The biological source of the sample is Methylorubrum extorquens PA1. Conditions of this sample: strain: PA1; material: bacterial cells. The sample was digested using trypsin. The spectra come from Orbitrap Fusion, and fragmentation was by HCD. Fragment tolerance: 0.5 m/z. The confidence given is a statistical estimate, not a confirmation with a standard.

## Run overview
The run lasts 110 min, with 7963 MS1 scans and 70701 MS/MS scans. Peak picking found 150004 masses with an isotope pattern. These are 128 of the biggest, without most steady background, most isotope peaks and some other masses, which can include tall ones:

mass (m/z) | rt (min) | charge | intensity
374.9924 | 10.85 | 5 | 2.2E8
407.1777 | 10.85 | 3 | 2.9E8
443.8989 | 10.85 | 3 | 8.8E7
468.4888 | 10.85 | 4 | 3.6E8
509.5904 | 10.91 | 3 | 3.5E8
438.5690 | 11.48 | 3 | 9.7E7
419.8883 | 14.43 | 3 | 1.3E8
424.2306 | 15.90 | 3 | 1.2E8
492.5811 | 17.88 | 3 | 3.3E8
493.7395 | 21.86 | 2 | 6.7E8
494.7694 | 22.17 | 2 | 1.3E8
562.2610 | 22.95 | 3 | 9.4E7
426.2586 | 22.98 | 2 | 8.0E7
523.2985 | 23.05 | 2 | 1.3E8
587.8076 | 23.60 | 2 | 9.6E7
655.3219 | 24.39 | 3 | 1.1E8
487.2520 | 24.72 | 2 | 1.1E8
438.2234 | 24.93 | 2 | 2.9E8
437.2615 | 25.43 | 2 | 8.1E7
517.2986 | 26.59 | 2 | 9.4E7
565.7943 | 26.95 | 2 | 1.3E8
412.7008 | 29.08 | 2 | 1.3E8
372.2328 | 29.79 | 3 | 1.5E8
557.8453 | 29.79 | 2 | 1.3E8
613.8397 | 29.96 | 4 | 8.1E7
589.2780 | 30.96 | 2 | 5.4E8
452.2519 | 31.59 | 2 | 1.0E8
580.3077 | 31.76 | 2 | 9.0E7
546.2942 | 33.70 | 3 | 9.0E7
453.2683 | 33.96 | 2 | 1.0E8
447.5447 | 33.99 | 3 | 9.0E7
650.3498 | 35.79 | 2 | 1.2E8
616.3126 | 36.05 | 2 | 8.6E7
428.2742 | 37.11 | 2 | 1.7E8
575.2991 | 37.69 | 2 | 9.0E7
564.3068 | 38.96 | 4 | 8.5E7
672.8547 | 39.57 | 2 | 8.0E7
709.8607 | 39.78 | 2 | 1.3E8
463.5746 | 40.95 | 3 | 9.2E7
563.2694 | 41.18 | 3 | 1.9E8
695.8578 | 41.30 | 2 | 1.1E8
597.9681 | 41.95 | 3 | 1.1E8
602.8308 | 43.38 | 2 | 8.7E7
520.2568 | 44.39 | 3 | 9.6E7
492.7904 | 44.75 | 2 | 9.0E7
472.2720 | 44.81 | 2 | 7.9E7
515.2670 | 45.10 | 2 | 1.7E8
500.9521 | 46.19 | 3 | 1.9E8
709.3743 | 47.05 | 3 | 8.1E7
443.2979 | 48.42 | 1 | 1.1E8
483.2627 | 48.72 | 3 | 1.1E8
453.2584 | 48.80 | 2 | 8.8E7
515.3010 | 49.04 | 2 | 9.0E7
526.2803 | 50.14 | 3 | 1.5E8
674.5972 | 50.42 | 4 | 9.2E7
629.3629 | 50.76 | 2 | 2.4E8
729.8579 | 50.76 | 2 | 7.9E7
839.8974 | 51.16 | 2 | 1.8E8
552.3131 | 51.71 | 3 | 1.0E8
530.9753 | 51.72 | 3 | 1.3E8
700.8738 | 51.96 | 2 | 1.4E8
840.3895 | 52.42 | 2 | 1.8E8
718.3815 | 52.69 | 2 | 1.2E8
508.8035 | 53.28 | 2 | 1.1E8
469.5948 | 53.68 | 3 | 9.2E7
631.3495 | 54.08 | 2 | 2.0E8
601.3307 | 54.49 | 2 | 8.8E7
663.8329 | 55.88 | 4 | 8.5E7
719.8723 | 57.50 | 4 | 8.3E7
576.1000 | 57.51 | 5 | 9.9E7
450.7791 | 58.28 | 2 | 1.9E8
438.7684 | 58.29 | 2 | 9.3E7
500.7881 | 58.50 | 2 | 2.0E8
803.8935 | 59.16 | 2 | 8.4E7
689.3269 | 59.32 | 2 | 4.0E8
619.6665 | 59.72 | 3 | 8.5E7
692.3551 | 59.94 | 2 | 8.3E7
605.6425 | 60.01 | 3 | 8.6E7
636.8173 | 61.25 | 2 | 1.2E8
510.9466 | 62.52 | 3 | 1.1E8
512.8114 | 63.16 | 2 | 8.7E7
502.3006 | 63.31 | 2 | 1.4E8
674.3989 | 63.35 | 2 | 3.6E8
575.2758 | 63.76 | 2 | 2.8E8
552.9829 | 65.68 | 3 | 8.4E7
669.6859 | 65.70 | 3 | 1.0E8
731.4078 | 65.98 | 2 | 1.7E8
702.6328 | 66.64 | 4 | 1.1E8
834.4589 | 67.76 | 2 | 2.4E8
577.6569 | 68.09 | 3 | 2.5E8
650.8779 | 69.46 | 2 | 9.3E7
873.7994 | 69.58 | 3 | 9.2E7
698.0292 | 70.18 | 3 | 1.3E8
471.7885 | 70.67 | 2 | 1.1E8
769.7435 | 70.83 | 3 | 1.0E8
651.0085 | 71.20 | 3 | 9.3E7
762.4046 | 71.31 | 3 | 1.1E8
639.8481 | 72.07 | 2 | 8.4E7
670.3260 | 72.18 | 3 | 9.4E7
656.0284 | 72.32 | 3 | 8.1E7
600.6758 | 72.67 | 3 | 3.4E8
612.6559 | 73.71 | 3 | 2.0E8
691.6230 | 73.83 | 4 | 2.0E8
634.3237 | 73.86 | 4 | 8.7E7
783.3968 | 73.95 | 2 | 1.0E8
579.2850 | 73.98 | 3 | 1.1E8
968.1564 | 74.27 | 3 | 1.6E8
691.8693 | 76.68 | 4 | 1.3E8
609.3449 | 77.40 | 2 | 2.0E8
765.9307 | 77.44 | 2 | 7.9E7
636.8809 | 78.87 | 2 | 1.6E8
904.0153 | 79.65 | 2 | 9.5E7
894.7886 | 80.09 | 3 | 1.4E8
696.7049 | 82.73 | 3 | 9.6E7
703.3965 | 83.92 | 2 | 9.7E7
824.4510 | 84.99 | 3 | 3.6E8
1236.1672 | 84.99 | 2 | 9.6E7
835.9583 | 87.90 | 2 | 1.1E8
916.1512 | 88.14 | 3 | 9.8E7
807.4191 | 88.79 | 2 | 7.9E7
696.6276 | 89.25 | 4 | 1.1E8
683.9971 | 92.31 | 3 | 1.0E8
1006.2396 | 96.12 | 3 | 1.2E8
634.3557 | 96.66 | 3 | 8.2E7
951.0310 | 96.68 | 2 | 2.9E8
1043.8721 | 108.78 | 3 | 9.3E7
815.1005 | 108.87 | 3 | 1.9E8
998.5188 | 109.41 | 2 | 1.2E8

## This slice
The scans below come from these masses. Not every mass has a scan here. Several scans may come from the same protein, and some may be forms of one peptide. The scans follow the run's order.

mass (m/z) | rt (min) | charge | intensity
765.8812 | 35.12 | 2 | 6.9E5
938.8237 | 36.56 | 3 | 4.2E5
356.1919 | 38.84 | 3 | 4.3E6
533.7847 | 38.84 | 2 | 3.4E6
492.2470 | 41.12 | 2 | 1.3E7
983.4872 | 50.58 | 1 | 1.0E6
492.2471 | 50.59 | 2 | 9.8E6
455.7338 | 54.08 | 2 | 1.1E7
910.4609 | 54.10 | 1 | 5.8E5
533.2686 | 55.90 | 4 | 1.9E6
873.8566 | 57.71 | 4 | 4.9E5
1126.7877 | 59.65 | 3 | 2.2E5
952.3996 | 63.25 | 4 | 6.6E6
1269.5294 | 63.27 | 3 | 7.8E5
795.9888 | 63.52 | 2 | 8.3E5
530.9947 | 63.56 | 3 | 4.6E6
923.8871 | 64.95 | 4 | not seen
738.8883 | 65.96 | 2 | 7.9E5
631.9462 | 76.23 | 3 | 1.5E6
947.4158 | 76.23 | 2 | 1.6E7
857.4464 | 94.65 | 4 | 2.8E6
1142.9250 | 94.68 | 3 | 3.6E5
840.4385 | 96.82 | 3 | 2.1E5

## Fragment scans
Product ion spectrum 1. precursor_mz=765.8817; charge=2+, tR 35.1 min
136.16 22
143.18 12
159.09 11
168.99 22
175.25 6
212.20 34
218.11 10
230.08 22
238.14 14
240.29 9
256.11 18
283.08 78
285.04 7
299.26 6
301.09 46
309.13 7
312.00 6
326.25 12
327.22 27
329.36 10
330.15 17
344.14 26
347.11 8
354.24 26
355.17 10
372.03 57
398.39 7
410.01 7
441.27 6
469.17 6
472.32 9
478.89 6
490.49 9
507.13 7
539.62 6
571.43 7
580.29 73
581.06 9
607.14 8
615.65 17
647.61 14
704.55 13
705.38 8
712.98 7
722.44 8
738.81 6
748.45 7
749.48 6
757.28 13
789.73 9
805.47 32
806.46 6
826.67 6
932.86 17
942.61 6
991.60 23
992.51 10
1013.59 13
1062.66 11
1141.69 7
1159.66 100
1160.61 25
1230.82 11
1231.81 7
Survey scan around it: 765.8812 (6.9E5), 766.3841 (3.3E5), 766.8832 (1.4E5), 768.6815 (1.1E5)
Matched peaks: 218.11 [y2]; 347.11 [y3]; 647.61 [y6]; 704.55 [y7]; 805.47 [y8]; 991.60 [y9]; 1062.66 [y10]; 1159.66 [y11]; 580.29 [y11^2]; 1230.82 [y12]; 143.18 [b2]; 230.08 [b3]; 301.09 [b4]; 372.03 [b5]; 469.17 [b6]; 329.36 [y3-H2O]; 330.15 [y3-NH3]; 1141.69 [y11-H2O]; 571.43 [y11-H2O^2]; 212.20 [b3-H2O]; 283.08 [b4-H2O]; 354.24 [b5-H2O]; 344.14 [a5]; 441.27 [a6]; 757.28 [prec-H2O^2]; 159.09 [immonium W]; 705.38 [y7+i]; 806.46 [y8+i]; 992.51 [y9+i]; 1160.61 [y11+i]; 1231.81 [y12+i]
Ranked matches: {"AASAAPAWTGQTAEAK": "99%"}
From: Alcohol dehydrogenase (adhA, Q49134, Methylorubrum extorquens)

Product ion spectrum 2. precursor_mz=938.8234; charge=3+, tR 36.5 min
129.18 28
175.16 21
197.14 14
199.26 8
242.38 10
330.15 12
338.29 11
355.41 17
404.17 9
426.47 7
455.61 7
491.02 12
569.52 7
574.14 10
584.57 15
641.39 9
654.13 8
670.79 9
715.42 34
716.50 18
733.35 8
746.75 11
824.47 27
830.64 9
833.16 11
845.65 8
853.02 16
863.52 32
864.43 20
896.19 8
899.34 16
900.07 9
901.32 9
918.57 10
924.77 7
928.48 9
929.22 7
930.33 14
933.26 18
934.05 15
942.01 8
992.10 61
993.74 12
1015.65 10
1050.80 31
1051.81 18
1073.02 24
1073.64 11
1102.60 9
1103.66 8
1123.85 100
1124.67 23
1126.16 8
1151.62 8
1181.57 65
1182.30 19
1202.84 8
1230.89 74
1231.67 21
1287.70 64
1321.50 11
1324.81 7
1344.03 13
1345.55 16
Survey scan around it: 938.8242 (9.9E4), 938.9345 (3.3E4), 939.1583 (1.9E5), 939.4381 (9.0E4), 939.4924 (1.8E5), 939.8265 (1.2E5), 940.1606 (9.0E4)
Matched peaks: no assignments
Ranked matches: no peptide assigned

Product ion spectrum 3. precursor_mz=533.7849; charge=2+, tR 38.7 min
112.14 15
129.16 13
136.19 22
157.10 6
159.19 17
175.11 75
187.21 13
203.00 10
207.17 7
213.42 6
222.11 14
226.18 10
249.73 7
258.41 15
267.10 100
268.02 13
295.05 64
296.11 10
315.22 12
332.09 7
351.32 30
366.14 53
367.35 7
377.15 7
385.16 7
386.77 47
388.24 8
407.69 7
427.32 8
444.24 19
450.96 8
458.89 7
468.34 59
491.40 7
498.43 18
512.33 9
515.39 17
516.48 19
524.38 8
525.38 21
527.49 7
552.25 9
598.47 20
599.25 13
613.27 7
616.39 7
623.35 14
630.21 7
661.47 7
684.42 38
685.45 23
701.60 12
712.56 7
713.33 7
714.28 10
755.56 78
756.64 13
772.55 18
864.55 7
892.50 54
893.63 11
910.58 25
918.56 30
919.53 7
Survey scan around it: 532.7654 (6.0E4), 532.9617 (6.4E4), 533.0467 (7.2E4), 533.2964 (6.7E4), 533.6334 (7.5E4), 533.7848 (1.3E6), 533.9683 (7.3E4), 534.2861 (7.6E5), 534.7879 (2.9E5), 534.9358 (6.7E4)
Matched peaks: 175.11 [y1]; 444.24 [y3]; 515.39 [y4]; 258.41 [y4^2]; 701.60 [y5]; 351.32 [y5^2]; 772.55 [y6]; 386.77 [y6^2]; 468.34 [y7^2]; 295.05 [b2]; 366.14 [b3]; 552.25 [b4]; 623.35 [b5]; 892.50 [b7]; 157.10 [y1-H2O]; 427.32 [y3-NH3]; 498.43 [y4-NH3]; 918.56 [y7-NH3]; 267.10 [a2]; 864.55 [a7]; 136.19 [immonium Y]; 159.19 [immonium W]; 893.63 [b7+i]; 919.53 [y7-NH3+i]
Ranked matches: {"MYAWAIRR": "99%"}
From: Alcohol dehydrogenase (adhA, Q49134, Methylorubrum extorquens)

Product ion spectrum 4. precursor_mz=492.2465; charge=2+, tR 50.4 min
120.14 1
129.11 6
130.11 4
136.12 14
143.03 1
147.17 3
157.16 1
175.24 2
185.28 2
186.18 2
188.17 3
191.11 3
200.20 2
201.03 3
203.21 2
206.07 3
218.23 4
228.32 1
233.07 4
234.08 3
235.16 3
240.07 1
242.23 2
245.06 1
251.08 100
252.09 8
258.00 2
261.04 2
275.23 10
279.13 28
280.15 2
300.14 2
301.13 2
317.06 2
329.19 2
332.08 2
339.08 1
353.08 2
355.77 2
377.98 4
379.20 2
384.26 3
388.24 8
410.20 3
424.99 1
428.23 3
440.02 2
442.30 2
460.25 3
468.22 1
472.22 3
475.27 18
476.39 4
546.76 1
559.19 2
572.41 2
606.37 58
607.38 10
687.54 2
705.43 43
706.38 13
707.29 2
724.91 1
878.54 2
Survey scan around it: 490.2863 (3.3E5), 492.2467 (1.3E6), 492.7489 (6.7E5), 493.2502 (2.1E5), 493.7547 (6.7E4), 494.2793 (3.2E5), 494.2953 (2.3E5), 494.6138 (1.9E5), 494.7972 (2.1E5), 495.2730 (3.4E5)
Matched peaks: 147.17 [y1]; 218.23 [y2]; 275.23 [y3]; 388.24 [y4]; 475.27 [y5]; 606.37 [y6]; 705.43 [y7]; 279.13 [b2]; 129.11 [y1-H2O]; 261.04 [b2-H2O]; 251.08 [a2]; 136.12 [immonium Y]; 476.39 [y5+i]; 607.38 [y6+i]; 706.38 [y7+i]
Ranked matches: {"DYVMSLGAK": "99%"}
From: Alcohol dehydrogenase (adhA, Q49134, Methylorubrum extorquens)

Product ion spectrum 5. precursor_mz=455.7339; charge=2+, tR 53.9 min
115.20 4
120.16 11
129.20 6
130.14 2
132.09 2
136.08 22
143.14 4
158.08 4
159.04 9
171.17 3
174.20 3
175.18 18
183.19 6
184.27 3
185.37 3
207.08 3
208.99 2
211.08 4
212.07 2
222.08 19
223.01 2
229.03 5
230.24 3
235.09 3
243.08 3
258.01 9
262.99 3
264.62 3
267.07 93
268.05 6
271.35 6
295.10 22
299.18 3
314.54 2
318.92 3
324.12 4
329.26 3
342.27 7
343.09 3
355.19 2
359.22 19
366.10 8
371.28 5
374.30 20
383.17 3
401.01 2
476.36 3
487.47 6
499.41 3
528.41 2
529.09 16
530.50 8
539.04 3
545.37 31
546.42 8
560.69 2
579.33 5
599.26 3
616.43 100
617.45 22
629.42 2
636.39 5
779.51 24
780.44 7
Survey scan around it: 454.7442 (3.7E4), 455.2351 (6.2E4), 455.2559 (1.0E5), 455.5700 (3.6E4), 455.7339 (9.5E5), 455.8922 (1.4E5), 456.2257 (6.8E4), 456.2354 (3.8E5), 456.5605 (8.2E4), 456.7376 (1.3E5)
Relative to scan 3, the neutral mass is about 156.10 Da lighter. Recurring here: that scan's b2, b3 and y1. Shifted by that mass: that scan's y4 to 359.22 (y3 here), y5 to 545.37 (y4 here), y6 to 616.43 (y5 here).
Matched peaks: 175.18 [y1]; 359.22 [y3]; 545.37 [y4]; 616.43 [y5]; 779.51 [y6]; 295.10 [b2]; 366.10 [b3]; 342.27 [y3-NH3]; 267.07 [a2]; 136.08 [immonium Y]; 159.04 [immonium W]; 546.42 [y4+i]; 617.45 [y5+i]; 780.44 [y6+i]
Ranked matches: {"MYAWAIR": "99%"}
From: Alcohol dehydrogenase (adhA, Q49134, Methylorubrum extorquens)

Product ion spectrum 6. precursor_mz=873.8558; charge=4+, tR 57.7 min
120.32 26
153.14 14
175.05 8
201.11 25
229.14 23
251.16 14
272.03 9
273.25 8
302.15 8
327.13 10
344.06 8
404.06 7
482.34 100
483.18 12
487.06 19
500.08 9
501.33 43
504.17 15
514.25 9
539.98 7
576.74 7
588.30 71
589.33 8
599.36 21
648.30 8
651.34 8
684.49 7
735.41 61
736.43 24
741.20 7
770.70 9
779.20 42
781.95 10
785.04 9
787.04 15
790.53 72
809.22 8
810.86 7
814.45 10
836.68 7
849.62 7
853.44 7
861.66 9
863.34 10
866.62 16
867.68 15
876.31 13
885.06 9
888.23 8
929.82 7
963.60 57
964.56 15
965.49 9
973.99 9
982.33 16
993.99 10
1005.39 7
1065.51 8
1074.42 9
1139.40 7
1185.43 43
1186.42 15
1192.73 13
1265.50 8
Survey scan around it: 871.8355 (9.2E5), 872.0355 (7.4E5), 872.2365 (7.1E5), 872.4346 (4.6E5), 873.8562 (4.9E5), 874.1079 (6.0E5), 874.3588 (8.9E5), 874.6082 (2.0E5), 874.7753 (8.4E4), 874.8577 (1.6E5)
Matched peaks: 175.05 [y1]; 404.06 [y3]; 501.33 [y4]; 588.30 [y5]; 735.41 [y6]; 866.62 [y7]; 963.60 [y8]; 539.98 [y9^2]; 1192.73 [y11]; 863.34 [y15^2]; 1185.43 [y21^2]; 272.03 [b3]; 849.62 [b8]; 885.06 [b16^2]; 1265.50 [b23^2]; 482.34 [b5-H2O or y8^2]; 120.32 [immonium F]; 589.33 [y5+i]; 736.43 [y6+i]; 964.56 [y8+i]
Ranked matches: {"VGDEVIVHC(cam)NQDDGDDEEC(cam)NGGDPMFSPTQR": "99%"}
From: Alcohol dehydrogenase (adhA, Q49134, Methylorubrum extorquens)

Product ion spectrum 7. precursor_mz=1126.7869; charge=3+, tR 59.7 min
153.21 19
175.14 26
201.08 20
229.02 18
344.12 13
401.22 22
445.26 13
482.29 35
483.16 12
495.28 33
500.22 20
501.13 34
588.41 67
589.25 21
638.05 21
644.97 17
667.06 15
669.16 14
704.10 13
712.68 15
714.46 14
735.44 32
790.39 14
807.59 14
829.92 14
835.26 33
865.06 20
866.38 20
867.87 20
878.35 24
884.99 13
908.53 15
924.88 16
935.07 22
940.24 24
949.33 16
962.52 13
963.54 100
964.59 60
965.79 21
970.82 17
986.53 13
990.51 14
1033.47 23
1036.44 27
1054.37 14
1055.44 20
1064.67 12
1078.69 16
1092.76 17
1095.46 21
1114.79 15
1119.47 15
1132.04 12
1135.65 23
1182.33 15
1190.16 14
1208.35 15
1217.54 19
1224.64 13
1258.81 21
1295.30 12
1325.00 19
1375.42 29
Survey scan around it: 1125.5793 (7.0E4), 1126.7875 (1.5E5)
Relative to scan 6, the neutral mass is about 114.06 Da lighter. Shared peaks include that scan's y1, y4, y5, y6, y7 and y8. Shifted by that mass: that scan's y11 to 1078.69 (y9 here).
Matched peaks: 175.14 [y1]; 501.13 [y4]; 588.41 [y5]; 735.44 [y6]; 866.38 [y7]; 963.54 [y8]; 1078.69 [y9]; 1135.65 [y10]; 949.33 [y17^2]; 401.22 [b4]; 500.22 [b5]; 482.29 [b5-H2O or y8^2]; 589.25 [y5+i]; 964.59 [y8+i]
Ranked matches: {"VGDEVIVHCNQDDGDDEECNGGDPMFSPTQR": "90%"}
From: Alcohol dehydrogenase (adhA, Q49134, Methylorubrum extorquens)

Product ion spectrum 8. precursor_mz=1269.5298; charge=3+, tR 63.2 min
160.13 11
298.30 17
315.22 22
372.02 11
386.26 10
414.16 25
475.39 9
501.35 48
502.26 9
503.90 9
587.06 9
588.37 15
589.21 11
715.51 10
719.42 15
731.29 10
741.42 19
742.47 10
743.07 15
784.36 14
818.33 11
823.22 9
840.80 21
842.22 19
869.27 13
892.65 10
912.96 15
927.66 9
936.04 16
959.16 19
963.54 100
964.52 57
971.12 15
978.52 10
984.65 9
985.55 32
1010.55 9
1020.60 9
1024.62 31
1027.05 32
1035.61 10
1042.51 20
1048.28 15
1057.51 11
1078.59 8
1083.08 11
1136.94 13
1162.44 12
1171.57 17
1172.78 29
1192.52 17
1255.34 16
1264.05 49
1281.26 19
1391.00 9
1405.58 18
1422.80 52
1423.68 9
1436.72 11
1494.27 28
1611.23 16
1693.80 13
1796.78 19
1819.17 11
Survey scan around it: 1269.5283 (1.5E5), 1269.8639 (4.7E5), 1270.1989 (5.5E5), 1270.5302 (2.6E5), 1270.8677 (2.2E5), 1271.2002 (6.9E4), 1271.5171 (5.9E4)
Against scan 6, the neutral mass is about 314.17 Da heavier. The peaks in common include scan 6's y4, y5, y8 and y11. Moved by the same mass, divided by the ion's charge: scan 6's b23^2 to 1422.80 (b25^2 here).
Matched peaks: 501.35 [y4]; 588.37 [y5]; 963.54 [y8]; 1078.59 [y9]; 1192.52 [y11]; 1391.00 [y24^2]; 1611.23 [y28^2]; 315.22 [b2]; 414.16 [b3]; 715.51 [b6]; 719.42 [b12^2]; 984.65 [b17^2]; 1422.80 [b25^2]; 386.26 [a3 or y3-H2O]; 502.26 [y4+i]; 964.52 [y8+i]
Ranked matches: {"WKVGDEVIVHC(cam)NQDDGDDEEC(cam)NGGDPMFSPTQR": "90%"}
From: Alcohol dehydrogenase (adhA, Q49134, Methylorubrum extorquens)

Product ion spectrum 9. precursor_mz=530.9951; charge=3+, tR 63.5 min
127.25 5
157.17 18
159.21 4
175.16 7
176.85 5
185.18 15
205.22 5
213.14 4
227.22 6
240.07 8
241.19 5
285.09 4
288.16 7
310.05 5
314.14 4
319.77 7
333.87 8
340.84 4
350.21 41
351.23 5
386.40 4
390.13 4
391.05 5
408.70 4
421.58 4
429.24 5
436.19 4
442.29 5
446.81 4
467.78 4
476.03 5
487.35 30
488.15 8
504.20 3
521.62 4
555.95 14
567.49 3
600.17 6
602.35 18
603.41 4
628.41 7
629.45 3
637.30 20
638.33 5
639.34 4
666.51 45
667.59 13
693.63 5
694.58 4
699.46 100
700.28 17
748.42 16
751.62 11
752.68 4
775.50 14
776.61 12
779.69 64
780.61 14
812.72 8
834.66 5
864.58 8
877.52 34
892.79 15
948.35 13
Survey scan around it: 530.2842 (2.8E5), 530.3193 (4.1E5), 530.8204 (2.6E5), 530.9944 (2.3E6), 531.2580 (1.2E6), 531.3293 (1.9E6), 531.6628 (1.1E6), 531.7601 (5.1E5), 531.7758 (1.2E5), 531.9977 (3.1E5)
Matched peaks: 175.16 [y1]; 288.16 [y2]; 487.35 [y4]; 602.35 [y5]; 699.46 [y6]; 350.21 [y6^2]; 567.49 [b5]; 666.51 [b6]; 779.69 [b7]; 892.79 [b8]; 157.17 [y1-H2O]; 603.41 [y5+i]; 667.59 [b6+i]; 700.28 [y6+i]; 780.61 [b7+i]
Ranked matches: {"TVRPLVILPDAQLR": "99%"}
From: Peptide deformylase (def, B7KVW5, Methylorubrum extorquens)

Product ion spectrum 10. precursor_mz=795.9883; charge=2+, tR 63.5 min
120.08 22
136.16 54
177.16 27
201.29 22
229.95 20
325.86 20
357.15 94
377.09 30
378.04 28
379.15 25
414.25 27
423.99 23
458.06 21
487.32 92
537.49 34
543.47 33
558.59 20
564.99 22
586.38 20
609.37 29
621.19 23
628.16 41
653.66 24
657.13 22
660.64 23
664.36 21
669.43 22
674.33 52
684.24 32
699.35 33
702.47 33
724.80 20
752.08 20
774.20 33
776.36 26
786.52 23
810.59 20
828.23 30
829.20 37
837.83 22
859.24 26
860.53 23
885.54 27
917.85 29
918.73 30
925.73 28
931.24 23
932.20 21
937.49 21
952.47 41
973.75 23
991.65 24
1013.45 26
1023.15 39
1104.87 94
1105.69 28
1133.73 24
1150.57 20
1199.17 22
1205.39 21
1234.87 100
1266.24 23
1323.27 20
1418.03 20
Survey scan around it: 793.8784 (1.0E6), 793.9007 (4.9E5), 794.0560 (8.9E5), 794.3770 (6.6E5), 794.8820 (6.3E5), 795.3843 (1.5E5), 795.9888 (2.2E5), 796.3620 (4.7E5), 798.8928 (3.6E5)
Matched peaks: 487.32 [y4]; 699.35 [y6]; 925.73 [y8]; 1234.87 [y11]; 201.29 [b2]; 357.15 [b3]; 1104.87 [b10]; 1105.69 [b10+i]
Ranked matches: {"TVRPLVILPDAQLR": "85%"}
From: Peptide deformylase (def, B7KVW5, Methylorubrum extorquens)

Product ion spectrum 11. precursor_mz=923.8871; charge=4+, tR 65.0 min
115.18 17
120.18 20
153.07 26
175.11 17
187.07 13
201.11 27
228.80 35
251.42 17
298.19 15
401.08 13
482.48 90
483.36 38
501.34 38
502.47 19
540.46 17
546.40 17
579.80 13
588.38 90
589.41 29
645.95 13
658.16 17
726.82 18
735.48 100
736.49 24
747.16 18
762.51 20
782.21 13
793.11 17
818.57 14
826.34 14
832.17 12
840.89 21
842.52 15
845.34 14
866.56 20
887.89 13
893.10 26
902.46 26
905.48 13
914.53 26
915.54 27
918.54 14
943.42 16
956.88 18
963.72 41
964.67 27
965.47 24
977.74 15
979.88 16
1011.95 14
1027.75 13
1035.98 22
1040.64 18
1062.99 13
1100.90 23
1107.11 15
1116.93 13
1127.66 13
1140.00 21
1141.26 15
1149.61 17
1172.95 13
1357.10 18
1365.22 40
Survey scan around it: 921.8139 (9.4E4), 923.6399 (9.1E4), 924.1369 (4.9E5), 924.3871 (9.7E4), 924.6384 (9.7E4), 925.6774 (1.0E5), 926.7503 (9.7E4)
Compared with scan 8, the neutral mass is about 114.05 Da lighter. The peaks in common include that scan's y4, y5 and y8.
Matched peaks: 175.11 [y1]; 501.34 [y4]; 251.42 [y4^2]; 588.38 [y5]; 735.48 [y6]; 866.56 [y7]; 963.72 [y8]; 482.48 [y8^2]; 943.42 [b26^3]; 120.18 [immonium F]; 589.41 [y5+i]; 736.49 [y6+i]; 964.67 [y8+i]
Ranked matches: {"WKVGDEVIVHCNQDDGDDEECNGGDPMFSPTQR": "60%"}
From: Alcohol dehydrogenase (adhA, Q49134, Methylorubrum extorquens), if the peptide is right

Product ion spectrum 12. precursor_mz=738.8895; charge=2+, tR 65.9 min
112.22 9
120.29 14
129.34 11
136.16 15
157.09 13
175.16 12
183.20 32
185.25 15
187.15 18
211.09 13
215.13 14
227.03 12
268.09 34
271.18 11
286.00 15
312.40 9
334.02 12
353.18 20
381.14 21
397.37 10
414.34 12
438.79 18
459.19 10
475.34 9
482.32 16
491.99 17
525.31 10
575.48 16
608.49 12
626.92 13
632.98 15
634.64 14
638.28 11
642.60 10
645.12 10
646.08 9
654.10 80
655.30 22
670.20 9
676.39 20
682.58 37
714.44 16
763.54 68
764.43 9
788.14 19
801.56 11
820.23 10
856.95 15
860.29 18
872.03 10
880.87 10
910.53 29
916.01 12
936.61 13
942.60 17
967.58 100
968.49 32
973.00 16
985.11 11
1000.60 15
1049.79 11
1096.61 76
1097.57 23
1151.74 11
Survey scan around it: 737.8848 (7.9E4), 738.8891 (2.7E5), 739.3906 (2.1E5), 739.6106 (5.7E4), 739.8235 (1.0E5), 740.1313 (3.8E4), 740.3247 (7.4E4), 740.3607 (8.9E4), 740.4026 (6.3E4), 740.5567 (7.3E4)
Matched peaks: 175.16 [y1]; 575.48 [y5]; 676.39 [y6]; 763.54 [y7]; 910.53 [y8]; 967.58 [y9]; 1096.61 [y10]; 654.10 [y12^2]; 682.58 [y13^2]; 268.09 [b3]; 381.14 [b4]; 714.44 [b7]; 801.56 [b8]; 157.09 [y1-H2O]; 353.18 [a4]; 482.32 [a5]; 120.29 [immonium F]; 764.43 [y7+i]; 968.49 [y9+i]; 1097.57 [y10+i]
Ranked matches: {"IGPLEGFSTAEVTR": "99%"}
From: Secondary thiamine-phosphate synthase enzyme YjbQ (KEC54_17860, A0AAX3WBN5, Methylorubrum extorquens)

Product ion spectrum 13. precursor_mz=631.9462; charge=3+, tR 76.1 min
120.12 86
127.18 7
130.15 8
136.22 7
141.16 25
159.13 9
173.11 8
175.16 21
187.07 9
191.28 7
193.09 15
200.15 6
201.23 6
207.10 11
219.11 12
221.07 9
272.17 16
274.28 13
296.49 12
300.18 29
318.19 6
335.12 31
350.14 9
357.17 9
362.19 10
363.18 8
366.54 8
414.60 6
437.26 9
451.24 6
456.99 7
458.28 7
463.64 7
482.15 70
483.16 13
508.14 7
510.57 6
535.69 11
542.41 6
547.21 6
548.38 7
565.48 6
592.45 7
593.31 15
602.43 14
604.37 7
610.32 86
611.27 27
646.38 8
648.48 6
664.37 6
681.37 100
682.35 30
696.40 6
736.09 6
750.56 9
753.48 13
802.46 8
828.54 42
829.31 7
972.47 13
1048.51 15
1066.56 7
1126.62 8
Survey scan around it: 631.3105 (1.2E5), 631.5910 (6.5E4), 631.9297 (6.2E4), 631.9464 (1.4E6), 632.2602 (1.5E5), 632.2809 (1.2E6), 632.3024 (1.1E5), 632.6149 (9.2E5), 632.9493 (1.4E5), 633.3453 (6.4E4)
Matched peaks: 175.16 [y1]; 335.12 [y2]; 482.15 [y3]; 610.32 [y4]; 681.37 [y5]; 828.54 [y6]; 458.28 [y7^2]; 972.47 [y8]; 300.18 [b2]; 357.17 [b3]; 1066.56 [b10]; 318.19 [y2-NH3]; 593.31 [y4-NH3]; 664.37 [y5-NH3]; 1048.51 [b10-H2O]; 272.17 [a2]; 120.12 [immonium F]; 136.22 [immonium Y]; 159.13 [immonium W]; 483.16 [y3+i]; 611.27 [y4+i]; 682.35 [y5+i]
Ranked matches: {"IWGYETGDGSFAQFC(cam)R": "99%"}
From: Alcohol dehydrogenase (adhA, Q49134, Methylorubrum extorquens)

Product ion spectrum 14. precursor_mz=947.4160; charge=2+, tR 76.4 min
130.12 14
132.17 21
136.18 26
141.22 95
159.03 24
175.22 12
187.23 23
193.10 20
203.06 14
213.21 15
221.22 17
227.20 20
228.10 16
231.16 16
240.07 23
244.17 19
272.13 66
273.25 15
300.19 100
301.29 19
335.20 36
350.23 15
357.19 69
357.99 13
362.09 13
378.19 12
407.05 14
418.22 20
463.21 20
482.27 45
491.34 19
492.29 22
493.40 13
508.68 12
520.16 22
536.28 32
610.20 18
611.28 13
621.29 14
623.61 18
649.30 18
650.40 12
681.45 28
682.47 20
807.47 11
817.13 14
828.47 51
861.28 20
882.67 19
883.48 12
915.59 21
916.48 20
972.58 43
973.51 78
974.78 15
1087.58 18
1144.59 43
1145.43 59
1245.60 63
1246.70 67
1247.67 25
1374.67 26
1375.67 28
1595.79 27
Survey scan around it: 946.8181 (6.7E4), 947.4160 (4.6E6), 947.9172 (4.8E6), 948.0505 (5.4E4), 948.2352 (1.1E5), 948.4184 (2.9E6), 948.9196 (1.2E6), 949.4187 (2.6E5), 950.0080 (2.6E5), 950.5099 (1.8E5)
The same neutral mass as scan 13, in a different charge state and at about the same time. Shared peaks include that scan's b3, y1, y2, y3, y4, y5, y6 and y8.
Matched peaks: 175.22 [y1]; 335.20 [y2]; 482.27 [y3]; 610.20 [y4]; 681.45 [y5]; 828.47 [y6]; 915.59 [y7]; 972.58 [y8]; 1087.58 [y9]; 1144.59 [y10]; 1245.60 [y11]; 623.61 [y11^2]; 1374.67 [y12]; 300.19 [b2]; 357.19 [b3]; 649.30 [b5]; 807.47 [b7]; 272.13 [a2]; 492.29 [a4]; 621.29 [a5]; 136.18 [immonium Y]; 159.03 [immonium W]; 1375.67 [y12+i]
Ranked matches: {"IWGYETGDGSFAQFC(cam)R": "99%"}
From: Alcohol dehydrogenase (adhA, Q49134, Methylorubrum extorquens)

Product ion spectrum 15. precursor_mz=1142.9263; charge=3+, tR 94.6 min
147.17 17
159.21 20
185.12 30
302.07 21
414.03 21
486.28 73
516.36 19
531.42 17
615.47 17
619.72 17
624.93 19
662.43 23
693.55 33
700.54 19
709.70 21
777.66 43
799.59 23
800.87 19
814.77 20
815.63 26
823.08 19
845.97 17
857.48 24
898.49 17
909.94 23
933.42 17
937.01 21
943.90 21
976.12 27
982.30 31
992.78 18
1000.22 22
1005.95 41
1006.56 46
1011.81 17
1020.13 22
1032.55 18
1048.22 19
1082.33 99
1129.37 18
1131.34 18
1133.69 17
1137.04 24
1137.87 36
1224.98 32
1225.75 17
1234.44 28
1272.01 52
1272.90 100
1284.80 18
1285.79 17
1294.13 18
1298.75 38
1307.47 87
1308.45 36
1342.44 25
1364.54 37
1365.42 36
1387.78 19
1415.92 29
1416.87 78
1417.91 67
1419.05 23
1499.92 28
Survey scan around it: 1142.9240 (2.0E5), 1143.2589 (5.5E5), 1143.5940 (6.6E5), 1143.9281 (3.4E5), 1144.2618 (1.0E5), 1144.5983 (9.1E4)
Matched peaks: 147.17 [y1]; 531.42 [y5]; 814.77 [y8]; 1133.69 [y11]; 1416.87 [y14]; 777.66 [y15^2]; 1272.01 [y24^2]; 1364.54 [y26^2]; 909.94 [y26^3]; 943.90 [y27^3]; 185.12 [b2]; 486.28 [b4]; 693.55 [b13^2]; 799.59 [b15^2]; 1005.95 [b18^2]; 1307.47 [b24^2]; 1000.22 [b28^3]; 857.48 [a8]; 700.54 [b6 or y7-NH3]; 1137.04 [prec-H2O^3]; 159.21 [immonium W]; 1417.91 [y14+i]
Ranked matches: {"AIWDITGKGNDVDIVFEHPGEATFPVSTLVAK": "90%"}
From: Alcohol dehydrogenase (adhA, Q49134, Methylorubrum extorquens)

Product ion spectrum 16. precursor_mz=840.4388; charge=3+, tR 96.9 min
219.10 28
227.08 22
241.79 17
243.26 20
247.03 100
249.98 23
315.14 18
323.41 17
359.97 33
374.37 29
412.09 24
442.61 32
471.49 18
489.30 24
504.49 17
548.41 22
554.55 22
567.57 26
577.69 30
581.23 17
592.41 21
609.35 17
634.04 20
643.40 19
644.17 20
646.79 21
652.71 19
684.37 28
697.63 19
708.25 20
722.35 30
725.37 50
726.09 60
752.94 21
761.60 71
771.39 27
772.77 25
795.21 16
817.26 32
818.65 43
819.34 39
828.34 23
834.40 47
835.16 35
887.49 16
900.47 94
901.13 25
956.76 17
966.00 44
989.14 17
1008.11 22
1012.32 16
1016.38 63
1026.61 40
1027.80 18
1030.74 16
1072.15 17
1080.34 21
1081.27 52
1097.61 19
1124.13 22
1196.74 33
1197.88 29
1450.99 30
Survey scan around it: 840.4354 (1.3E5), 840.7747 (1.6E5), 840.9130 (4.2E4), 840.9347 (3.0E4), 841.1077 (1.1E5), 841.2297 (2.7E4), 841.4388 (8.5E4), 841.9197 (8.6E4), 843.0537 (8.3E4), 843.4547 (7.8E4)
Matched peaks: 643.40 [y6]; 771.39 [y7]; 1026.61 [y10]; 1196.74 [y12]; 725.37 [y15^2]; 900.47 [y18^2]; 966.00 [y19^2]; 644.17 [y19^3]; 1016.38 [y20^2]; 247.03 [b2]; 489.30 [b4]; 219.10 [a2]; 442.61 [b7^2 or y8^2]; 818.65 [y17^2 or b16^2]; 834.40 [prec-H2O^3]; 1027.80 [y10+i]; 1197.88 [y12+i]
Ranked matches: {"DMIETMYDAPGVGLAAIQIGVAKR": "99%"}
From: Peptide deformylase (def, B7KVW5, Methylorubrum extorquens)

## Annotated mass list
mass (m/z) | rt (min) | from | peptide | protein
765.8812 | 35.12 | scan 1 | AASAAPAWTGQTAEAK | adhA
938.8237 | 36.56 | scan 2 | unknown | -
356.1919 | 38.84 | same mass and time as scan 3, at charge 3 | MYAWAIRR | adhA
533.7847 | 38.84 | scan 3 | MYAWAIRR | adhA
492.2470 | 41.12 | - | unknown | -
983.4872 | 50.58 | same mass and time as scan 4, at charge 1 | DYVMSLGAK | adhA
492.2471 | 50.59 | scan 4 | DYVMSLGAK | adhA
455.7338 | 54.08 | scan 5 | MYAWAIR | adhA
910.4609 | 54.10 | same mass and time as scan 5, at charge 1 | MYAWAIR | adhA
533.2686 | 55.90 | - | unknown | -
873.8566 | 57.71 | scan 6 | VGDEVIVHC(cam)NQDDGDDEEC(cam)NGGDPMFSPTQR | adhA
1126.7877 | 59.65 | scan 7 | VGDEVIVHCNQDDGDDEECNGGDPMFSPTQR | adhA
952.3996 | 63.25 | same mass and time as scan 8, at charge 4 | WKVGDEVIVHC(cam)NQDDGDDEEC(cam)NGGDPMFSPTQR | adhA
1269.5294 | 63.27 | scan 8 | WKVGDEVIVHC(cam)NQDDGDDEEC(cam)NGGDPMFSPTQR | adhA
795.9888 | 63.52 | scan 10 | TVRPLVILPDAQLR | def
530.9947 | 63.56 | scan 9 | TVRPLVILPDAQLR | def
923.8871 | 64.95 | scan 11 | WKVGDEVIVHCNQDDGDDEECNGGDPMFSPTQR (uncertain) | adhA, if the peptide is right
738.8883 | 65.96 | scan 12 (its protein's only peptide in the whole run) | IGPLEGFSTAEVTR | Secondary thiamine-phosphate synthase enzyme YjbQ (A0AAX3WBN5) (rests on one peptide)
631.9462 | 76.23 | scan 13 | IWGYETGDGSFAQFC(cam)R | adhA
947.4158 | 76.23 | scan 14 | IWGYETGDGSFAQFC(cam)R | adhA
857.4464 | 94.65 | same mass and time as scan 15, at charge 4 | AIWDITGKGNDVDIVFEHPGEATFPVSTLVAK | adhA
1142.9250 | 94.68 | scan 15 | AIWDITGKGNDVDIVFEHPGEATFPVSTLVAK | adhA
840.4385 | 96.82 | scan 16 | DMIETMYDAPGVGLAAIQIGVAKR | def

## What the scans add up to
- Scans 1, 3, 4, 5, 6, 7, 8, 13, 14 and 15: 8 peptides of Alcohol dehydrogenase (adhA, Q49134, Methylorubrum extorquens). These scans cover residues 2-17, 35-42, 120-168, 249-257 and 292-323 of its 432 residues. Scan 11 may belong here too.
- Scans 9, 10 and 16: 2 peptides of Peptide deformylase (def, B7KVW5, Methylorubrum extorquens). These scans cover residues 2-15 and 34-57 of its 171 residues.